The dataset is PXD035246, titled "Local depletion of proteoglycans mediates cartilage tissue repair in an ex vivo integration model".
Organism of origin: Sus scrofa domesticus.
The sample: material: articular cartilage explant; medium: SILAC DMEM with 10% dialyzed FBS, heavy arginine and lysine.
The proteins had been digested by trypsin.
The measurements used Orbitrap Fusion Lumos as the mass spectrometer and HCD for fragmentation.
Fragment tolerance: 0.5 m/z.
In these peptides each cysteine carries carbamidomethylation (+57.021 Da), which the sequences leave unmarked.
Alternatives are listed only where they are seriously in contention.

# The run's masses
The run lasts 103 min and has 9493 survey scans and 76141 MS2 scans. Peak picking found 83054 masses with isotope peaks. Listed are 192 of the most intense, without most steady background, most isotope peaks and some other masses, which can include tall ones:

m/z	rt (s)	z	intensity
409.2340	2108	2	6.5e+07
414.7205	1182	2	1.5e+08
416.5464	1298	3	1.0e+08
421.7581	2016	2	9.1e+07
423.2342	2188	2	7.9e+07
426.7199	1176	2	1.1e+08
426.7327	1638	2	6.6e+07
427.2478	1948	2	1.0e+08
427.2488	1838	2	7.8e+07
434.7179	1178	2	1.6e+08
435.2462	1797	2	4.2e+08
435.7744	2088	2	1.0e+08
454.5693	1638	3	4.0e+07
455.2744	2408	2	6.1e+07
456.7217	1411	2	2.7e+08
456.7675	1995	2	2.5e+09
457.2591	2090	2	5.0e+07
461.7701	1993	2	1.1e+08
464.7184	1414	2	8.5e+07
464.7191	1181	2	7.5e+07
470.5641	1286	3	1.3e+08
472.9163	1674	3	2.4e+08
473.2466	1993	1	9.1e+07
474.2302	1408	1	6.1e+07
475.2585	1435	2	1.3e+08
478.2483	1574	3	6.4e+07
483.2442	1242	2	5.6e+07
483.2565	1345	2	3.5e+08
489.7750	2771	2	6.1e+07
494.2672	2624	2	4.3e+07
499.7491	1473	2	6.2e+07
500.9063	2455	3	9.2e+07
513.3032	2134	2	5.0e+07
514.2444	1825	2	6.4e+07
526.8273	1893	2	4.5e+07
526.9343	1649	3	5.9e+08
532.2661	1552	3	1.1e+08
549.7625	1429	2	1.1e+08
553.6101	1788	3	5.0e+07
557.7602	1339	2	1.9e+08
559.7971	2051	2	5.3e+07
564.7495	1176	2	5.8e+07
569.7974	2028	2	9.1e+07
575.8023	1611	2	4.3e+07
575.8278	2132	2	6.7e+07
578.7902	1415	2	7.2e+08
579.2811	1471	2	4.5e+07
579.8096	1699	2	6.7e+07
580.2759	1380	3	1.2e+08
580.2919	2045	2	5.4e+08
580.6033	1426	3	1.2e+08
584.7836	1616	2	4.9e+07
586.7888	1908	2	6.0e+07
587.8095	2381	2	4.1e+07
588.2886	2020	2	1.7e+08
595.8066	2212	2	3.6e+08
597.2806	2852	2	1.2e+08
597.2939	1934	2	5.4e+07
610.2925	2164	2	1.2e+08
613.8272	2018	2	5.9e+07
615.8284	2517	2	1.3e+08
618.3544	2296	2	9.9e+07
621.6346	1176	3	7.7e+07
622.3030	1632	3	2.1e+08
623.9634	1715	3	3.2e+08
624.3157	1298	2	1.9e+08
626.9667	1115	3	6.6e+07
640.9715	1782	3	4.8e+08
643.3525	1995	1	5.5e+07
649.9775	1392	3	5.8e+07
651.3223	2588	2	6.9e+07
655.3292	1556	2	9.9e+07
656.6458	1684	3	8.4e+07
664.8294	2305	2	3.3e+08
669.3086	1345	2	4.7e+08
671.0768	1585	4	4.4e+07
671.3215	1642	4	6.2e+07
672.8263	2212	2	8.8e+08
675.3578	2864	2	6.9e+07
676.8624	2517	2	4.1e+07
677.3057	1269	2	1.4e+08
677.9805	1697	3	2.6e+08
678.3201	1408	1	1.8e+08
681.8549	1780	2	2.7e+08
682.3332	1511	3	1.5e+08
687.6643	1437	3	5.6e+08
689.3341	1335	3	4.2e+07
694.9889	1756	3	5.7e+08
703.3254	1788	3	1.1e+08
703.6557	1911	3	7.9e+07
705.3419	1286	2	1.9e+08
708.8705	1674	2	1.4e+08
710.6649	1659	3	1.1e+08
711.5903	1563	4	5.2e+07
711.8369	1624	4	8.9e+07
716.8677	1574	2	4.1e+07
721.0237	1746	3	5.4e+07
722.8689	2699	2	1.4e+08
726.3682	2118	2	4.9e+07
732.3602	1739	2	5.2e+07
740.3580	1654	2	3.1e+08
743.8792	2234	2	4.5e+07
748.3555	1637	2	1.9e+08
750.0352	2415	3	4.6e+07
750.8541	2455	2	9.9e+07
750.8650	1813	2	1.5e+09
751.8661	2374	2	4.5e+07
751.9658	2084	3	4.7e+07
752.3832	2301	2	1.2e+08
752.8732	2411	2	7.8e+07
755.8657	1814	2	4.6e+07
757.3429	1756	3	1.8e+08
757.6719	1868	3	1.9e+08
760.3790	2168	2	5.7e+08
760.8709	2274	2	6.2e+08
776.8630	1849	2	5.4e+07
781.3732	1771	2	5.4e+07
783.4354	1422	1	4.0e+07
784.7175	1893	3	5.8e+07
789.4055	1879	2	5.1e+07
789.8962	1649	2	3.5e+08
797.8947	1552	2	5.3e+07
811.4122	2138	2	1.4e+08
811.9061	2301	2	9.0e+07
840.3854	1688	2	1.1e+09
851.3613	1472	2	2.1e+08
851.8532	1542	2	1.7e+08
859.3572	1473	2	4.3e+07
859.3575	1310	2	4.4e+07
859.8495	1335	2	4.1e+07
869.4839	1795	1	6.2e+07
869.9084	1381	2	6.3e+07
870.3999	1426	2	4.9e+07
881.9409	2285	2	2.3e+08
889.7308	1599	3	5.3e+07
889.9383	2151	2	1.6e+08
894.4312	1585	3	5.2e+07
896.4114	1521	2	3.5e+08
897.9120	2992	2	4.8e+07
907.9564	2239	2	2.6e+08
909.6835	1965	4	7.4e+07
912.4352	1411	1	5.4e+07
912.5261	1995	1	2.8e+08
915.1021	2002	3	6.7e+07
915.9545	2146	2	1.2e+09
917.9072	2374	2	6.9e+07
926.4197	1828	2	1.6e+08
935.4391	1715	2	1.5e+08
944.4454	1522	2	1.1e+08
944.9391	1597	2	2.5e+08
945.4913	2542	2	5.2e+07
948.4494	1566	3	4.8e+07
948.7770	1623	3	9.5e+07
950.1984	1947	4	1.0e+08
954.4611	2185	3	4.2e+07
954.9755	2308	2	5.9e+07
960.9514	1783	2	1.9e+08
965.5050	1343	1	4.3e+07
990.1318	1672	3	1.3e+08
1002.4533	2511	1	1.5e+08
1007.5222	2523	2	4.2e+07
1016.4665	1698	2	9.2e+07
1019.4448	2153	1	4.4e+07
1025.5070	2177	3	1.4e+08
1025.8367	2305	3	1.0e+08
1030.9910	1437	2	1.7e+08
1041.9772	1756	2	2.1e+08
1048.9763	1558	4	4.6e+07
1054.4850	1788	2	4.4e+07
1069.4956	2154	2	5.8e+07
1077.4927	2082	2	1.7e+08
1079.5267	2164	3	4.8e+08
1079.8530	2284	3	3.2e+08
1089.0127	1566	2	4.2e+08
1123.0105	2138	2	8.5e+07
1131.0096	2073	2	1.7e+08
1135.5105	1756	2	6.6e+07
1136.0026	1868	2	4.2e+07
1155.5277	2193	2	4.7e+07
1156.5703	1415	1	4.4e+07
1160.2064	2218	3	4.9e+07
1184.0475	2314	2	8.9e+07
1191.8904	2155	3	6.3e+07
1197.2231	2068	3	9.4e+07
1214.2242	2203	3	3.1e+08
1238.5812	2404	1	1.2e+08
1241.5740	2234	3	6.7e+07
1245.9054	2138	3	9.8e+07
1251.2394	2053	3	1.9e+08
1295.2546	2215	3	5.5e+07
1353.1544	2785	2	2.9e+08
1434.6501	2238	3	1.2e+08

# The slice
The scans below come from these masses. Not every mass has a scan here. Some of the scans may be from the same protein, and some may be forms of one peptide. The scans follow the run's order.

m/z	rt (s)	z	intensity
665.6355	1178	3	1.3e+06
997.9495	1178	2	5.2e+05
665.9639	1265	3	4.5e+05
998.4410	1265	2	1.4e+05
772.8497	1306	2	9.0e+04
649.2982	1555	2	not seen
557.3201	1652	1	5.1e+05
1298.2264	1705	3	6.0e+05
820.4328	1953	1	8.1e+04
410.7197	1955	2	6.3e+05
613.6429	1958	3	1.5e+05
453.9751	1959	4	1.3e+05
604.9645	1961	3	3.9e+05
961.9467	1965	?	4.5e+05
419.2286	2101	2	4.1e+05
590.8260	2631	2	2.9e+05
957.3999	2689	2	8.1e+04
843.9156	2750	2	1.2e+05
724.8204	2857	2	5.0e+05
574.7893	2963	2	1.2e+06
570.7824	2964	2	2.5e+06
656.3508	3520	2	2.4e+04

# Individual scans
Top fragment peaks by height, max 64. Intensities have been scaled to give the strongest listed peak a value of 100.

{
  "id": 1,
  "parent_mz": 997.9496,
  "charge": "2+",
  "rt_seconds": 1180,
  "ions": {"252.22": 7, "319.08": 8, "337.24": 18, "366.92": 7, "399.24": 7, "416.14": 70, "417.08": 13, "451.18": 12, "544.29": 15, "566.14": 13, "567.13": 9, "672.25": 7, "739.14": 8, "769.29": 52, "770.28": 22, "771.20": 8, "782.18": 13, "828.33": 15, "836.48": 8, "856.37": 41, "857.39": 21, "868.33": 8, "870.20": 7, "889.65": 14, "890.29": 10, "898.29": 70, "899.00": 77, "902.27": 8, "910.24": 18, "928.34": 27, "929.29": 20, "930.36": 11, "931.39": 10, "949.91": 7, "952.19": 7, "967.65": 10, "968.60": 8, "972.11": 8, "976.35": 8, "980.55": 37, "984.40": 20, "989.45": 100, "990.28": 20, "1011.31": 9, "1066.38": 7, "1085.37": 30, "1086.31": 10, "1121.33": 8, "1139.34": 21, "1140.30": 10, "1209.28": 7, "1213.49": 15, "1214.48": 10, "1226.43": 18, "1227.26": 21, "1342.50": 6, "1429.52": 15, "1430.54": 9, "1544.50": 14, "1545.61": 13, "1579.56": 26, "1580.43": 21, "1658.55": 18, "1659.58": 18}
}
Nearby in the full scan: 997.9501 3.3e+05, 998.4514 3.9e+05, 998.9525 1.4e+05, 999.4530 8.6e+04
Suggested sequence: AQHNDSEQTQSPQQPGSR
Assignment confidence: 0.99
Protein: Gremlin-1 (GREM1, A0A8D0Z6R0)
Labelled peaks:
- 898.29: y16++
- 416.14: y4+
- 769.29: y7+
- 856.37: y8+
- 1085.37: y10+
- 1579.56: b14+
- 770.28: y7+ isotope
- 857.39: y8+ isotope
- 1580.43: b14+ isotope
- 1139.34: b10+
- 984.40: y9+
- 1658.55: y15+
- 910.24: b8+
- 1226.43: b11+
- 337.24: b3+
- 1429.52: y13+
- 544.29: y5+
- 1213.49: y11+
- 1544.50: y14+
- 782.18: b7+
- 566.14: b5+
- 417.08: y4+ isotope
- 1545.61: y14+ isotope
- 451.18: b4+
- 1086.31: y10+ isotope
- 1214.48: y11+ isotope
- 1140.30: b10+ isotope
- 1430.54: y13+ isotope
- 1011.31: b9+
- 1121.33: b10-H2O+
- 1209.28: b11-NH3+
- 672.25: y6+
- 399.24: y4-NH3+
- 1342.50: y12+

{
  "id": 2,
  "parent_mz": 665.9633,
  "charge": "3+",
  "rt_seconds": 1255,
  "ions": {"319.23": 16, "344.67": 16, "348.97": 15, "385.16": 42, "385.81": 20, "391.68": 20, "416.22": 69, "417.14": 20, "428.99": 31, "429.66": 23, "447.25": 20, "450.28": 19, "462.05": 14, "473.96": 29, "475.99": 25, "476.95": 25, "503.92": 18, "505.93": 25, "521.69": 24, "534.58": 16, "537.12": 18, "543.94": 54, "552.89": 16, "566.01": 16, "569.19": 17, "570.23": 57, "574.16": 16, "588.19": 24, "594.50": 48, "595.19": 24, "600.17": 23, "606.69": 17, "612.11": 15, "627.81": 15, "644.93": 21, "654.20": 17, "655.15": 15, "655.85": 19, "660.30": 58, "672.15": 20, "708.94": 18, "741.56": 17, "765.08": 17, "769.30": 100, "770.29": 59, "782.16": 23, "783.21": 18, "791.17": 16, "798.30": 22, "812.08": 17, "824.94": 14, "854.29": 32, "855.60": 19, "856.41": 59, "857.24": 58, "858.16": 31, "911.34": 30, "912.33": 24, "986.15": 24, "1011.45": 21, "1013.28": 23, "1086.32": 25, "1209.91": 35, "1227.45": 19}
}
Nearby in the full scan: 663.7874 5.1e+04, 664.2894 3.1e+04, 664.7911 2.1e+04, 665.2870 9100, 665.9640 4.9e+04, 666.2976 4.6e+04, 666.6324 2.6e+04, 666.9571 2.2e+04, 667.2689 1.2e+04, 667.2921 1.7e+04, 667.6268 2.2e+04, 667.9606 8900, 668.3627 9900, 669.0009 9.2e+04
Against scan 1, this peptide measures about 0.98 Da heavier. Shared peaks include scan 1's b5+, b7+, b9+, y4+, y7+ and y8+.
Suggested sequence: AQHNDSEQTQ(deam)SPQQPGSR
Assignment confidence: 0.60
Close rivals: AQHN(deam)DSEQTQSPQQPGSR - 0.10; AQHNDSEQ(deam)TQSPQQPGSR - 0.10; AQ(deam)HNDSEQTQSPQQPGSR - 0.05
The site of the modification is ambiguous.
Protein: Gremlin-1 (GREM1, A0A8D0Z6R0)
Labelled peaks (first sequence):
- 769.30: y7+
- 416.22: y4+
- 856.41: y8+
- 770.29: y7+ isotope
- 660.30: p-H2O+++
- 543.94: y10++
- 385.16: y7++
- 911.34: b17++
- 1086.32: y10+
- 782.16: b7+
- 1011.45: b9+
- 391.68: b7++
- 417.14: y4+ isotope
- 672.15: y6+ or y12++
- 1227.45: b11+
- 566.01: b5+
- 319.23: y3+
- 791.17: b14++

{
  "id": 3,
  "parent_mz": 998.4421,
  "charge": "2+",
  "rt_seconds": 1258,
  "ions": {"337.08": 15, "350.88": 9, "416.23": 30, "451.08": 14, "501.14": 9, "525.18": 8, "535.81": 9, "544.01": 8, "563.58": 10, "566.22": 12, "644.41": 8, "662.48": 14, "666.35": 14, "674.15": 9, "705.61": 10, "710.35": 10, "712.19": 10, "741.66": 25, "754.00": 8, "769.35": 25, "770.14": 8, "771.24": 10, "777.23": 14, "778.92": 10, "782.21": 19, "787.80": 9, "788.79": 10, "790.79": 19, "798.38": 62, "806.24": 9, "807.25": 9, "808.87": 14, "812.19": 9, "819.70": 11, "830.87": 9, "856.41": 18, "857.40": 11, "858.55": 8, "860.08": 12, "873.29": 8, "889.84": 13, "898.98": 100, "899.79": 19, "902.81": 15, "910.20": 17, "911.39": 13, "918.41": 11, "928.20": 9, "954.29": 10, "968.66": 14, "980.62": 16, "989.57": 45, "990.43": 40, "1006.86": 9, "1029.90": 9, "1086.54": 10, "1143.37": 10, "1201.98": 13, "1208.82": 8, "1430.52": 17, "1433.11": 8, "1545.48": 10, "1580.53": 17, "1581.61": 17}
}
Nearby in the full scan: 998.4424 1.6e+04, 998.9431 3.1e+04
Compared with scan 1, this peptide measures about 0.98 Da heavier. Shared peaks include that scan's b3+, b4+, b5+, b7+, b8+, y4+, y7+ and y8+.
Suggested sequence: AQHNDSEQTQ(deam)SPQQPGSR
Assignment confidence: 0.75
Close rivals: AQHNDSEQTQSPQ(deam)QPGSR - 0.10; AQHNDSEQTQSPQQ(deam)PGSR - 0.05
The site of the modification is ambiguous.
Protein: Gremlin-1 (GREM1, A0A8D0Z6R0)
Labelled peaks (first sequence):
- 898.98: y16++
- 989.57: p-H2O++
- 416.23: y4+
- 769.35: y7+
- 790.79: b14++
- 782.21: b7+
- 856.41: y8+
- 1430.52: y13+
- 910.20: b8+
- 1581.61: b14+ isotope
- 1580.53: b14+
- 337.08: b3+
- 451.08: b4+
- 911.39: b8+ isotope
- 566.22: b5+
- 857.40: y8+ isotope
- 1545.48: y14+
- 1086.54: y10+

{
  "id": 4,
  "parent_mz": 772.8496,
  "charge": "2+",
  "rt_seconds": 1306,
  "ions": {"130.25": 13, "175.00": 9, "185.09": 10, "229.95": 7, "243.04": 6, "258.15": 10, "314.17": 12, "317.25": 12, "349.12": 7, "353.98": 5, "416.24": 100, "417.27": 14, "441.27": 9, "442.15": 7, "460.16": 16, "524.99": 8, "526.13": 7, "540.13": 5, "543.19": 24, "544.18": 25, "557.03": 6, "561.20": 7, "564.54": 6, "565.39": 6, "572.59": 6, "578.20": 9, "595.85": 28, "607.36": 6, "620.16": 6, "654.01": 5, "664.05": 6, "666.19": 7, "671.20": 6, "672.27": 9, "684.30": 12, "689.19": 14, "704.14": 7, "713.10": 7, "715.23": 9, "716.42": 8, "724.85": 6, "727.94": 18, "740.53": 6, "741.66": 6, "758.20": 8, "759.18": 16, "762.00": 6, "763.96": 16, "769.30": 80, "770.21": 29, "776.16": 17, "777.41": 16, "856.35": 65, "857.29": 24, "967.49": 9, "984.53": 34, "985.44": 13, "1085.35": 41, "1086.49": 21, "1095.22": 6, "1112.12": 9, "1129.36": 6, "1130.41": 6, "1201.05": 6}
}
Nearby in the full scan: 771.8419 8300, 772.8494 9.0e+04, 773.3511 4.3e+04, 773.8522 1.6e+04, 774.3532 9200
Against scan 1, this peptide measures about 450.20 Da lighter. The peaks in common include that scan's y4+, y6+, y7+, y8+, y9+ and y10+. Moved by the same mass: that scan's b8+ to 460.16 (b4+ here), b9+ to 561.20 (b5+ here), b10+ to 689.19 (b6+ here), b11+ to 776.16 (b7+ here), b14+ to 1129.36 (b10+ here).
Suggested sequence: DSEQTQSPQQPGSR
Assignment confidence: 0.99
Protein: Gremlin-1 (GREM1, A0A8D0Z6R0)
Labelled peaks:
- 416.24: y4+
- 769.30: y7+
- 856.35: y8+
- 1085.35: y10+
- 984.53: y9+
- 770.21: y7+ isotope
- 544.18: y5+ or b5-NH3+
- 543.19: b5-H2O+ or y10++
- 857.29: y8+ isotope
- 1086.49: y10+ isotope
- 776.16: b7+
- 763.96: p-H2O++
- 759.18: b7-NH3+
- 460.16: b4+
- 689.19: b6+
- 417.27: y4+ isotope
- 985.44: y9+ isotope
- 314.17: b3-H2O+
- 185.09: b2-H2O+
- 672.27: y6+
- 715.23: y13++
- 175.00: y1+ or a2+
- 758.20: b7-H2O+
- 561.20: b5+
- 671.20: b6-H2O+
- 1129.36: b10+
- 607.36: y11++

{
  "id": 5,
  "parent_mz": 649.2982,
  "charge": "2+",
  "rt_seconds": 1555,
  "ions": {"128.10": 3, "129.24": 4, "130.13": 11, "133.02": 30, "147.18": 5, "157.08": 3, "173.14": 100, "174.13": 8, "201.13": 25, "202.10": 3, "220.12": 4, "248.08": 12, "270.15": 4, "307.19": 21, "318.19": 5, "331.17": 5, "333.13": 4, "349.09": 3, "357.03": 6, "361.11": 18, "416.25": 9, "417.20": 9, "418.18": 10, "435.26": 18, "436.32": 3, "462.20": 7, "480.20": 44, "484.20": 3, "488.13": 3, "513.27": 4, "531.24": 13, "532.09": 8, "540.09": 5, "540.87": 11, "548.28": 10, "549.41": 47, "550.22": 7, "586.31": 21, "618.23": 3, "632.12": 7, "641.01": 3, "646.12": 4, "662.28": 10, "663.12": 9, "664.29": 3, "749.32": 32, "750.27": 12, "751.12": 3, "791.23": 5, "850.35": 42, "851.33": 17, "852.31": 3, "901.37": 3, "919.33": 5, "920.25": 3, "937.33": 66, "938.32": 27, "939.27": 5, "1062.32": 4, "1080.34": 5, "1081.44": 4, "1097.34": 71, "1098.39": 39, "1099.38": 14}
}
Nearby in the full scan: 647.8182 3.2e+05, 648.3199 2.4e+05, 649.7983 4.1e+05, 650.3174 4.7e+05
Suggested sequence: SICSTSNIQCK
Assignment confidence: 0.99
Protein: Ribonuclease 4 (RNASE4, P15468)
Labelled peaks:
- 173.14: a2+
- 1097.34: y9+
- 937.33: y8+
- 549.41: y9++
- 850.35: y7+
- 1098.39: y9+ isotope
- 749.32: y6+
- 938.32: y8+ isotope
- 201.13: b2+
- 307.19: y2+
- 361.11: b3+
- 435.26: y3+
- 851.33: y7+ isotope
- 531.24: y4-NH3+ or b5-H2O+
- 130.13: y1-NH3+
- 548.28: y4+
- 418.18: y3-NH3+
- 662.28: y5+
- 417.20: y3-H2O+
- 147.18: y1+
- 919.33: y8-H2O+
- 1080.34: y9-NH3+
- 333.13: a3+
- 618.23: b6-H2O+
- 920.25: y8-H2O+ isotope
- 436.32: y3+ isotope

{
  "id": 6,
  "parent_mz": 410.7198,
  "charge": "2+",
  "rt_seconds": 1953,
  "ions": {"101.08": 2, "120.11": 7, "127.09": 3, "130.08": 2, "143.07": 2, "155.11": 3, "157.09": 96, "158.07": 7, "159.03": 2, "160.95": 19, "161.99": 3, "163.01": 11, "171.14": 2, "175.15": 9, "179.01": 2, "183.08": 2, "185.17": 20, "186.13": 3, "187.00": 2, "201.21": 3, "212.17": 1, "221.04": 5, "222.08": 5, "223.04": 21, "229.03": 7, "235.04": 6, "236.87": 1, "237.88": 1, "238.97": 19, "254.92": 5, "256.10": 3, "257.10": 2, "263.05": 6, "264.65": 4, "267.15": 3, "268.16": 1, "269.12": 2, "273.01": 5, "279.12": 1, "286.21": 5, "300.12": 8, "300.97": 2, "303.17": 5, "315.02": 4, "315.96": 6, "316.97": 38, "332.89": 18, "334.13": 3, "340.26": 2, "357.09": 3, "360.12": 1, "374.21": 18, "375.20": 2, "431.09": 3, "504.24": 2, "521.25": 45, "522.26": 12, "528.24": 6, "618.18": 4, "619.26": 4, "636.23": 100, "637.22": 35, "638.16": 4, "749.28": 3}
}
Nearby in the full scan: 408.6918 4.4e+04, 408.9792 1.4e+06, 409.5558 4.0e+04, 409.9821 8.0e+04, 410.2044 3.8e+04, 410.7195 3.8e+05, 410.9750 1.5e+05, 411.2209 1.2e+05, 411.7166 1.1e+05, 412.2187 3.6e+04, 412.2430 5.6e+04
Suggested sequence: ALDM(ox)AKR
Assignment confidence: 0.99
Protein: 5,6-dihydroxyindole-2-carboxylic acid oxidase (TYRP1, A0A4X1WAF7)
Labelled peaks:
- 636.23: y5+
- 157.09: a2+ or y1-H2O+
- 521.25: y4+
- 637.22: y5+ isotope
- 185.17: b2+
- 374.21: y3+
- 522.26: y4+ isotope
- 175.15: y1+
- 300.12: b3+
- 303.17: y2+
- 286.21: y2-NH3+
- 749.28: y6+

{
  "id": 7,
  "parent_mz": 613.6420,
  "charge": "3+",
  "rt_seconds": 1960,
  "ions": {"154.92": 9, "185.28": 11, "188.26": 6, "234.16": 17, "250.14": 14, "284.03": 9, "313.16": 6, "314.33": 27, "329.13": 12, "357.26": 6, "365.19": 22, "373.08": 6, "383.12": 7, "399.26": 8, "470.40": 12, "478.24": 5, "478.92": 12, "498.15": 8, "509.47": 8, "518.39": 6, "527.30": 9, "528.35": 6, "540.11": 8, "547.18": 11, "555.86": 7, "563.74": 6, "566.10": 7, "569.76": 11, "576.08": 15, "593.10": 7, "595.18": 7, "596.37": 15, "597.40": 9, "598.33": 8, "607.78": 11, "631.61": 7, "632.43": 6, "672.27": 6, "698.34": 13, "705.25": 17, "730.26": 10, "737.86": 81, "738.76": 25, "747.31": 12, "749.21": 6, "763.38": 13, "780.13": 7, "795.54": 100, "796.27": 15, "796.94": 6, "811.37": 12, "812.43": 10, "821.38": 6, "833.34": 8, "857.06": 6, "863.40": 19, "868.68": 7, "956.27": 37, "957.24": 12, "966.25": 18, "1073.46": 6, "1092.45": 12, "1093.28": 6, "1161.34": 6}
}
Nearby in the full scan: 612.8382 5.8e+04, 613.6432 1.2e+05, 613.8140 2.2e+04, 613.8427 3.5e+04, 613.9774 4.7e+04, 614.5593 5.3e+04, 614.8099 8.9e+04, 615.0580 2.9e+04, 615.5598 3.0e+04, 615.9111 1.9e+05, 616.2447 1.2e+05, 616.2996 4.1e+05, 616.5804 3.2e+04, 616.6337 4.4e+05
Suggested sequence: IK(+8)DPDAVK(+8)PEDWDER(+10)
Assignment confidence: 0.99
Protein: Calreticulin (CALR, P28491)
Labelled peaks:
- 795.54: y13++
- 737.86: y12++
- 956.27: y7+
- 365.19: b3+
- 863.40: y14++
- 576.08: y14+++
- 596.37: y9++
- 250.14: b2+
- 763.38: b13++
- 957.24: y7+ isotope
- 747.31: b7+
- 1092.45: y8+
- 478.92: y7++
- 547.18: y8++
- 607.78: p-H2O+++
- 730.26: y5+
- 1093.28: y8+ isotope

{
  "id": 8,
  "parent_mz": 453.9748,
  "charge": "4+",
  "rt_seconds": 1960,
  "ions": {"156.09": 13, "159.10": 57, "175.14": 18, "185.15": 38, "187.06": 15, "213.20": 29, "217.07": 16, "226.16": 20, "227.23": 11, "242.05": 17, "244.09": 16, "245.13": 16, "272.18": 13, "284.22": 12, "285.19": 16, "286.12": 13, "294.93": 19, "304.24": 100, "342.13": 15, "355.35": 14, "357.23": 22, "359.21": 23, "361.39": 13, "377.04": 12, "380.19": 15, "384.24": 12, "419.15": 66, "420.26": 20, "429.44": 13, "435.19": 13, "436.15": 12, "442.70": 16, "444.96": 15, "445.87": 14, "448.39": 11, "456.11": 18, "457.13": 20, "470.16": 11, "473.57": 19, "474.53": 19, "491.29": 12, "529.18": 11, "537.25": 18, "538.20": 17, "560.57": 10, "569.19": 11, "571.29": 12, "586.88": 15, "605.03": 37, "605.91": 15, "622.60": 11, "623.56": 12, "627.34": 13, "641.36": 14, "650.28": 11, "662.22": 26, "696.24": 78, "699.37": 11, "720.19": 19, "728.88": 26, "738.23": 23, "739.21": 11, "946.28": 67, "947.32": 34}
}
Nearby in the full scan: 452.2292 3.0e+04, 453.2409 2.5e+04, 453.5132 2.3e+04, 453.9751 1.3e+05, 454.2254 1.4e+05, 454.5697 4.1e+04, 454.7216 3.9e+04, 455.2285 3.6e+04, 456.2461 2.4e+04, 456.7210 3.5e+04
Suggested sequence: IKDPDAVKPEDWDER
Assignment confidence: 0.99
Protein: Calreticulin (CALR, P28491)
Labelled peaks:
- 304.24: y2+
- 946.28: y7+
- 419.15: y3+
- 159.10: imm. W
- 605.03: b11++ or y4+
- 947.32: y7+ isotope
- 728.88: y12++
- 357.23: b3+
- 420.26: y3+ isotope
- 720.19: y5+
- 175.14: y1+
- 242.05: b2+
- 285.19: b5++
- 569.19: b5+

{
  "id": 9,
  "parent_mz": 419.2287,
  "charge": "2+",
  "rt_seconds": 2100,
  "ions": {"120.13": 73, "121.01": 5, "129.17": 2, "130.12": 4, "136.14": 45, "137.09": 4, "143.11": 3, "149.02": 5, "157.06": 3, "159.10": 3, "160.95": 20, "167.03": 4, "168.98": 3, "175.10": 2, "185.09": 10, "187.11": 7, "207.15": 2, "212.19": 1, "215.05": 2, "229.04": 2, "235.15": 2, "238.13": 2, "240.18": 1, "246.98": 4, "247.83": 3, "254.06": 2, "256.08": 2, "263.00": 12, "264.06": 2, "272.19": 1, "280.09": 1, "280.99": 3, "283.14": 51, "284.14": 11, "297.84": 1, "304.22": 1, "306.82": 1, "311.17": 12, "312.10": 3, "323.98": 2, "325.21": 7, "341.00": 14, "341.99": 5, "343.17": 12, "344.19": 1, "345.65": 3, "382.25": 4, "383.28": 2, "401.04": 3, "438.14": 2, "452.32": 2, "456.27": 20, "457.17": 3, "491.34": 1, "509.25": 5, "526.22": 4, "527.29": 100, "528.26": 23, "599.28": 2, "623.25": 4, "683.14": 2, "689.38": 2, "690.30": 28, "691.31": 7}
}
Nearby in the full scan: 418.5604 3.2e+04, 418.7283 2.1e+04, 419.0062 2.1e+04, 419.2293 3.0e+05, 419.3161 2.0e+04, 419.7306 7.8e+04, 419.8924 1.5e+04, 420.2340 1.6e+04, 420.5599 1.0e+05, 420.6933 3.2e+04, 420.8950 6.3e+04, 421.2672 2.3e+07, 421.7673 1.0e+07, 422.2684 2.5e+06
Suggested sequence: FYALSAR(+10)
Assignment confidence: 0.99
Protein: Calreticulin (CALR, P28491)
Labelled peaks:
- 527.29: y5+
- 283.14: a2+
- 136.14: imm. Y
- 690.30: y6+
- 528.26: y5+ isotope
- 456.27: y4+
- 311.17: b2+
- 343.17: y3+
- 185.09: y1+
- 325.21: y3-H2O+
- 691.31: y6+ isotope
- 509.25: y5-H2O+
- 382.25: b3+
- 457.17: y4+ isotope
- 345.65: y6++
- 238.13: y2-H2O+
- 256.08: y2+

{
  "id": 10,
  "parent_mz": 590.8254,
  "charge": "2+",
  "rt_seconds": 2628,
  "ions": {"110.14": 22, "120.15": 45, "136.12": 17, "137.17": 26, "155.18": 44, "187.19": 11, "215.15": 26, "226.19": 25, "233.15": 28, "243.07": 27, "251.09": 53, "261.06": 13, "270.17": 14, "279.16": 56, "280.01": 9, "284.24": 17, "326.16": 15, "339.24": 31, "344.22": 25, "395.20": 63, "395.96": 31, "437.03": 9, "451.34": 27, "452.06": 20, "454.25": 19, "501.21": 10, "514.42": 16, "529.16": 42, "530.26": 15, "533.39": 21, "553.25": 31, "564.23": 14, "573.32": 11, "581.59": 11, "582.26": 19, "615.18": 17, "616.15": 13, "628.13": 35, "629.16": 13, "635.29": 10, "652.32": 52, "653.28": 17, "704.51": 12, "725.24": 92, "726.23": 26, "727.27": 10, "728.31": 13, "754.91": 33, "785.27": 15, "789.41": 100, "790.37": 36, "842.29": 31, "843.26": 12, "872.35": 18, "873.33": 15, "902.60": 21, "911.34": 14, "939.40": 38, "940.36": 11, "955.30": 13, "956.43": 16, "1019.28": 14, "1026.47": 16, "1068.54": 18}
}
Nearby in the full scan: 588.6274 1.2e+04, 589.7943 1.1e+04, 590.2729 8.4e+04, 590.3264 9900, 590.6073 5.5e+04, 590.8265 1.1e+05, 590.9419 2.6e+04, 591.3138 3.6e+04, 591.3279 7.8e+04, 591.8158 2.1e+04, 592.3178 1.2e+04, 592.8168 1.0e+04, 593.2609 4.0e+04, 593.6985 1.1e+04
Suggested sequence: DYIHVVDLAK(+8)
Assignment confidence: 0.99
Protein: UDP-glucose 4-epimerase (GALE, A0A4X1VTU2)
Labelled peaks:
- 789.41: y7+
- 395.20: y7++
- 279.16: b2+
- 251.09: a2+
- 652.32: y6+
- 155.18: y1+
- 529.16: b4+
- 790.37: y7+ isotope
- 628.13: b5+
- 339.24: y3+
- 842.29: b7+
- 553.25: y5+
- 226.19: y2+
- 110.14: imm. H
- 902.60: y8+
- 533.39: y9++
- 454.25: y4+
- 136.12: imm. Y
- 653.28: y6+ isotope
- 1026.47: b9+
- 530.26: b4+ isotope
- 955.30: b8+
- 629.16: b5+ isotope
- 261.06: b2-H2O+
- 843.26: b7+ isotope
- 635.29: y6-NH3+
- 501.21: a4+

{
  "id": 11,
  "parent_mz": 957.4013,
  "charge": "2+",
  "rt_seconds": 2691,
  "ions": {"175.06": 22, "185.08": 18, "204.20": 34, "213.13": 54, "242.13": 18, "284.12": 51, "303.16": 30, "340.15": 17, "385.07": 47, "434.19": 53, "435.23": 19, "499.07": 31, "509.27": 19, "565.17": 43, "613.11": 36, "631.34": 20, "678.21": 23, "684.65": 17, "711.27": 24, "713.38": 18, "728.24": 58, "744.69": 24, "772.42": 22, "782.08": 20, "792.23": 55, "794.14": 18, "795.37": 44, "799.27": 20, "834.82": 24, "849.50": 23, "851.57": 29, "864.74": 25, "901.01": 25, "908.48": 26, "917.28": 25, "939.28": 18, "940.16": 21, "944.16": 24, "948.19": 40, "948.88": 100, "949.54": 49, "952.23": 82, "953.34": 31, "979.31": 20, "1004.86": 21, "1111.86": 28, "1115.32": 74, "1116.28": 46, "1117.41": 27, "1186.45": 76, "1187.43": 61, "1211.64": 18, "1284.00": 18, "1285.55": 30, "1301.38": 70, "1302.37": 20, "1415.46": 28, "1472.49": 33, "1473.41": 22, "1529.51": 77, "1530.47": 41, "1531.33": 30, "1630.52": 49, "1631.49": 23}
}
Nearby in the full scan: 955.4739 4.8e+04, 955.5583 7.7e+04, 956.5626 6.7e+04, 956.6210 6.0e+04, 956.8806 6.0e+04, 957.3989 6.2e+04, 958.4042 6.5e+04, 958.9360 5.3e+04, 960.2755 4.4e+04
Suggested sequence: PDATGGNDAYCNLMMQR
Assignment confidence: 0.99
Protein: Ribonuclease 4 (RNASE4, P15468)
Labelled peaks:
- 952.23: y7+
- 1529.51: y13+
- 1186.45: y9+
- 1115.32: y8+
- 1301.38: y10+
- 1187.43: y9+ isotope
- 728.24: b8+
- 792.23: y6+
- 213.13: b2+
- 434.19: y3+
- 284.12: b3+
- 1630.52: y14+
- 385.07: b4+
- 1116.28: y8+ isotope
- 565.17: y4+
- 1530.47: y13+ isotope
- 948.19: p-H2O++
- 613.11: b7+
- 1472.49: y12+
- 499.07: b6+
- 953.34: y7+ isotope
- 303.16: y2+
- 851.57: y15++
- 1415.46: y11+
- 1631.49: y14+ isotope
- 678.21: y5+
- 175.06: y1+
- 1473.41: y12+ isotope
- 799.27: b9+
- 1302.37: y10+ isotope
- 782.08: b9-NH3+
- 435.23: y3+ isotope
- 185.08: a2+

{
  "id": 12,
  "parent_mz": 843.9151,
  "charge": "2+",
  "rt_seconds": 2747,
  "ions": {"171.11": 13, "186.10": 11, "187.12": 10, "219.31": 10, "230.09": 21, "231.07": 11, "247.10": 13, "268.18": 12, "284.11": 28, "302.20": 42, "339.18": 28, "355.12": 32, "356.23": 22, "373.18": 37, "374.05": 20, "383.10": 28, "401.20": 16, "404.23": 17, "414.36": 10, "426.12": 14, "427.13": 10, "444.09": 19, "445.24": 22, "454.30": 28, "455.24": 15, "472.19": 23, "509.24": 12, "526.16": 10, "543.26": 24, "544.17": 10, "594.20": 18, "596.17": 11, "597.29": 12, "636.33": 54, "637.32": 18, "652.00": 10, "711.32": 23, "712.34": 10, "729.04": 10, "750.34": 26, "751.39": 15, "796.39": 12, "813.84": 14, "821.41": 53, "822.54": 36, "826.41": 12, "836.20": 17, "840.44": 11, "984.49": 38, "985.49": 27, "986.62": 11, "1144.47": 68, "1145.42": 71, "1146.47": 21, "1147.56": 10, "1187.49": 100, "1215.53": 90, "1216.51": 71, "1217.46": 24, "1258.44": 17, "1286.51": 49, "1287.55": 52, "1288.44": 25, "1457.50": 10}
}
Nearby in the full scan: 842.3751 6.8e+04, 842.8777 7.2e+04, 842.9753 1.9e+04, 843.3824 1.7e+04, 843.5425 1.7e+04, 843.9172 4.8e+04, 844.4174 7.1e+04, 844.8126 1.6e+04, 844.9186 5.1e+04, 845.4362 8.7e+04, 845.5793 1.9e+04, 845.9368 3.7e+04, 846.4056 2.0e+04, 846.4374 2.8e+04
Suggested sequence: EGDVAACYANPSLALK(+8)
Assignment confidence: 0.99
Protein: UDP-glucose 4-epimerase (GALE, A0A4X1VTU2)
Labelled peaks:
- 1215.53: y11+
- 1216.51: y11+ isotope
- 1144.47: y10+
- 636.33: y6+
- 821.41: y8+
- 1286.51: y12+
- 302.20: b3+
- 984.49: y9+
- 373.18: a4+
- 822.54: y8+ isotope
- 284.11: b3-H2O+
- 383.10: b4-H2O+
- 339.18: y3+
- 985.49: y9+ isotope
- 750.34: y7+
- 543.26: b6+
- 472.19: b5+
- 444.09: a5+
- 637.32: y6+ isotope
- 401.20: b4+
- 751.39: y7+ isotope
- 268.18: y2+
- 544.17: b6+ isotope

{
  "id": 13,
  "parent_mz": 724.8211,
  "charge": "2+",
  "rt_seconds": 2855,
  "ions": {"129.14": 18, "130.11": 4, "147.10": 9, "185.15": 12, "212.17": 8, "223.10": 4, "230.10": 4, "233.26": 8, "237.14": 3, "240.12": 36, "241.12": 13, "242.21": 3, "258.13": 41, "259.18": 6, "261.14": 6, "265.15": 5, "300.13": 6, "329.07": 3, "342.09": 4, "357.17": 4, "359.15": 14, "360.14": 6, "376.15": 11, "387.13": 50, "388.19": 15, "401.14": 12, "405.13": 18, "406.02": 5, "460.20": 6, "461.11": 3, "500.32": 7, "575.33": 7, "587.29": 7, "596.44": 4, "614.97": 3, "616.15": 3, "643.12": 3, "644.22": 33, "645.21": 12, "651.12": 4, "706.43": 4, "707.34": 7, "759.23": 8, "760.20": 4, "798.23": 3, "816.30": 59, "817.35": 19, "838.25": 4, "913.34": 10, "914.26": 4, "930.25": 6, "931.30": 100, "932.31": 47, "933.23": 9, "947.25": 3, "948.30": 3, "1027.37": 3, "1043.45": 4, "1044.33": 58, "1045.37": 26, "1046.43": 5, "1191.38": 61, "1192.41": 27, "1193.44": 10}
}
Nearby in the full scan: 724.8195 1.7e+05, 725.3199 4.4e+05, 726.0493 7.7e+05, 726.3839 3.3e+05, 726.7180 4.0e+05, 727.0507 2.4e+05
Suggested sequence: EQFLDGDGWTDR(+10)
Assignment confidence: 0.99
Protein: Calreticulin (CALR, P28491)
Labelled peaks:
- 931.30: y8+
- 1191.38: y10+
- 816.30: y7+
- 1044.33: y9+
- 387.13: b3-H2O+
- 932.31: y8+ isotope
- 258.13: b2+
- 240.12: b2-H2O+
- 644.22: y5+
- 1192.41: y10+ isotope
- 1045.37: y9+ isotope
- 817.35: y7+ isotope
- 405.13: b3+
- 401.14: y3+
- 185.15: y1+
- 645.21: y5+ isotope
- 913.34: y8-H2O+
- 759.23: y6+
- 587.29: y4+
- 500.32: b4-H2O+
- 300.13: y2+
- 406.02: b3+ isotope
- 760.20: y6+ isotope
- 230.10: a2+
- 798.23: y7-H2O+
- 1027.37: y9-NH3+

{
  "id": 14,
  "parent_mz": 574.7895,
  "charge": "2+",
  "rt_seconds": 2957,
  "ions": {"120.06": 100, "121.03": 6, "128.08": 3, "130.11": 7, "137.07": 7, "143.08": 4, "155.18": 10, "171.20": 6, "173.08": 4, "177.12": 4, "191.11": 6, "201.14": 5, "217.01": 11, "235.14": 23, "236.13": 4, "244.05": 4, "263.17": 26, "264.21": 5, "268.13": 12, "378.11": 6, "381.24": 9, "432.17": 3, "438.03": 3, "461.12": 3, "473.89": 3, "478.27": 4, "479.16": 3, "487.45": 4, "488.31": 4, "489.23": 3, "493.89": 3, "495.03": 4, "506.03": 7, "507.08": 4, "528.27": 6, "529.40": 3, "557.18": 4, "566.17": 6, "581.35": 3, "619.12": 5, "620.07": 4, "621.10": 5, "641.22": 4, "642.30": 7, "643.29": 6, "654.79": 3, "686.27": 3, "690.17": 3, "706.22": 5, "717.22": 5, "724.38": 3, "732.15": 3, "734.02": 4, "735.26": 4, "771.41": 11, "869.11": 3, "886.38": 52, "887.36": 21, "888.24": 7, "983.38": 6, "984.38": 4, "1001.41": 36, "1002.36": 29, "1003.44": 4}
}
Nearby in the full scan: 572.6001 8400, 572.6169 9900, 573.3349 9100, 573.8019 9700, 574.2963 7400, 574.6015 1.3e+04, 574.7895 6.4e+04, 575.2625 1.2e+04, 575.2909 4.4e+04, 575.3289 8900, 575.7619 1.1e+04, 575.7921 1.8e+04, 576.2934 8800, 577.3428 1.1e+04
Suggested sequence: FDDENFILK(+8)
Assignment confidence: 0.99
Protein: Peptidyl-prolyl cis-trans isomerase A (PPIA, P62936)
Labelled peaks:
- 886.38: y7+
- 1001.41: y8+
- 1002.36: y8+ isotope
- 263.17: b2+
- 235.14: a2+
- 887.36: y7+ isotope
- 268.13: y2+
- 771.41: y6+
- 155.18: y1+
- 381.24: y3+
- 137.07: y1-H2O+
- 642.30: y5+
- 378.11: b3+
- 528.27: y4+
- 983.38: y8-H2O+
- 621.10: b5+

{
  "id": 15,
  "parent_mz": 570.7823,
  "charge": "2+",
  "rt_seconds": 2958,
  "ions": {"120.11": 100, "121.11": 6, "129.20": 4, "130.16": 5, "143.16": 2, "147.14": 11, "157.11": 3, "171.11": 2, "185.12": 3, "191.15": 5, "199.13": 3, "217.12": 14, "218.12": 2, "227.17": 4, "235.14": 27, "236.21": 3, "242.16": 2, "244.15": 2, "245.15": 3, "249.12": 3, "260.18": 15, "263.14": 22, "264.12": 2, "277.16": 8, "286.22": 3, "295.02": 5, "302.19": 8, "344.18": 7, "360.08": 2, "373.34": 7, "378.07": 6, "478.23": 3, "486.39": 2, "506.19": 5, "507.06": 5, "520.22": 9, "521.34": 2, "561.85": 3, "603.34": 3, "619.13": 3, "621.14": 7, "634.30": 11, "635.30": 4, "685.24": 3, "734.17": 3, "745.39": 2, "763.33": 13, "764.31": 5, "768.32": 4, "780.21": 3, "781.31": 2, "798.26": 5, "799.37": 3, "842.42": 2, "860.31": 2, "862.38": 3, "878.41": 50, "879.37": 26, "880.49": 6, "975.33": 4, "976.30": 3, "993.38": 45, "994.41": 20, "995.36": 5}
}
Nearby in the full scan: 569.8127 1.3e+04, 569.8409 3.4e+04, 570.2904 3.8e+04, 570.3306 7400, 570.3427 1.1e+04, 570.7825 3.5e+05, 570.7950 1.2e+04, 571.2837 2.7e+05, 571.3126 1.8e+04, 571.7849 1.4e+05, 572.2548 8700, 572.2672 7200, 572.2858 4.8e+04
Compared with scan 14, the neutral mass is about 8.01 Da lighter. Recurring here: scan 14's b2+, b3+ and b5+. Moved by the same mass: that scan's y1+ to 147.14, y2+ to 260.18, y4+ to 520.22, y5+ to 634.30, y6+ to 763.33.
Suggested sequence: FDDENFILK
Assignment confidence: 0.99
Protein: Peptidyl-prolyl cis-trans isomerase A (PPIA, P62936)
Labelled peaks:
- 878.41: y7+
- 993.38: y8+
- 235.14: a2+
- 879.37: y7+ isotope
- 263.14: b2+
- 994.41: b8+
- 260.18: y2+
- 763.33: y6+
- 147.14: y1+
- 634.30: y5+
- 520.22: y4+
- 621.14: b5+
- 378.07: b3+
- 764.31: y6+ isotope
- 995.36: b8+ isotope
- 975.33: y8-H2O+
- 635.30: y5+ isotope
- 768.32: b6+
- 860.31: y7-H2O+
- 745.39: y6-H2O+
- 521.34: y4+ isotope
- 242.16: y2-H2O+
- 360.08: b3-H2O+

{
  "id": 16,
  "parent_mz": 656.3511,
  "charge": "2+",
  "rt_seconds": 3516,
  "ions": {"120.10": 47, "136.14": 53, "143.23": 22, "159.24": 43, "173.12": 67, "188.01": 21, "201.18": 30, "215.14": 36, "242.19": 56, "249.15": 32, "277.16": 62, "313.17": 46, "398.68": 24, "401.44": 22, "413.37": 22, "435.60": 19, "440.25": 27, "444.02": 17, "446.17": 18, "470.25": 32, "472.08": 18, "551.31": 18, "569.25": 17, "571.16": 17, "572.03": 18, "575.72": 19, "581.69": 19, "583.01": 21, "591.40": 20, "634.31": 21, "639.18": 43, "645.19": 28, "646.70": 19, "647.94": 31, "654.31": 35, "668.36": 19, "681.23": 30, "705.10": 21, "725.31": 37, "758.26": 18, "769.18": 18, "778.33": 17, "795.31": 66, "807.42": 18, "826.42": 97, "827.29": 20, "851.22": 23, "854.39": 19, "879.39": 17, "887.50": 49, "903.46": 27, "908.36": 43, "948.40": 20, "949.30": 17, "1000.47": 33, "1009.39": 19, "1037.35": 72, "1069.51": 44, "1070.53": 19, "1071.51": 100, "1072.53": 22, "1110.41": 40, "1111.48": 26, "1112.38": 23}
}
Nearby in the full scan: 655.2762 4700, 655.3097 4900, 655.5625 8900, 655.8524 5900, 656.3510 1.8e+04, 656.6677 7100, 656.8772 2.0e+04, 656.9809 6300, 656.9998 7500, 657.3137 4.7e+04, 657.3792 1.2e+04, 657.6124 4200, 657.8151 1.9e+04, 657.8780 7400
Suggested sequence: ELGWTAALGLDR(+10)
Assignment confidence: 0.99
Protein: UDP-glucose 4-epimerase (GALE, A0A4X1VTU2)
Labelled peaks:
- 826.42: y8+
- 1069.51: y10+
- 159.24: imm. W
- 725.31: y7+
- 215.14: a2+
- 654.31: y6+
- 470.25: y4+
- 827.29: y8+ isotope
- 1070.53: y10+ isotope
- 569.25: b5-H2O+

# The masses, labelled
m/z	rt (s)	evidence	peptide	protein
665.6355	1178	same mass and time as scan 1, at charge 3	AQHNDSEQTQSPQQPGSR	GREM1
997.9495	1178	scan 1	AQHNDSEQTQSPQQPGSR	GREM1
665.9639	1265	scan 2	AQHNDSEQTQ(deam)SPQQPGSR (site uncertain)	GREM1
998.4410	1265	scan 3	AQHNDSEQTQ(deam)SPQQPGSR (site uncertain)	GREM1
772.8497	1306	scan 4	DSEQTQSPQQPGSR	GREM1
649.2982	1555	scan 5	SICSTSNIQCK	RNASE4
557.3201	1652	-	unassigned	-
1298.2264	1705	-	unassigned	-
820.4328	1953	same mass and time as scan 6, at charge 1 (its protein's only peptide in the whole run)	ALDM(ox)AKR	TYRP1 (rests on one peptide)
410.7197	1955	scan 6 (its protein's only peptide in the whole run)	ALDM(ox)AKR	TYRP1 (rests on one peptide)
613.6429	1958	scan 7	IK(+8)DPDAVK(+8)PEDWDER(+10)	CALR
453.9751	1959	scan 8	IKDPDAVKPEDWDER	CALR
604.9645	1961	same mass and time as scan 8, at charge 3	IKDPDAVKPEDWDER	CALR
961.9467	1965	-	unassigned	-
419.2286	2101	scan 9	FYALSAR(+10)	CALR
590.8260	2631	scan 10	DYIHVVDLAK(+8)	GALE
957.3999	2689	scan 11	PDATGGNDAYCNLMMQR	RNASE4
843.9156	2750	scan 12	EGDVAACYANPSLALK(+8)	GALE
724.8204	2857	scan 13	EQFLDGDGWTDR(+10)	CALR
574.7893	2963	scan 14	FDDENFILK(+8)	PPIA
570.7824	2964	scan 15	FDDENFILK	PPIA
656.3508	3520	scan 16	ELGWTAALGLDR(+10)	GALE

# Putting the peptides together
- Scans 1, 2, 3 and 4: 2 peptides of Gremlin-1 (GREM1, A0A8D0Z6R0). These scans cover residues 95-112 of its 240 residues.
- Scans 5 and 11: 2 peptides of Ribonuclease 4 (RNASE4, P15468). These scans cover residues 43-59 and 83-93 of its 147 residues.
- Scans 7, 8, 9 and 13: 3 peptides of Calreticulin (CALR, P28491). These scans cover residues 25-36, 74-80 and 208-222 of its 417 residues.
- Scans 10, 12 and 16: 3 peptides of UDP-glucose 4-epimerase (GALE, A0A4X1VTU2). These scans cover residues 240-249 and 301-328 of its 348 residues.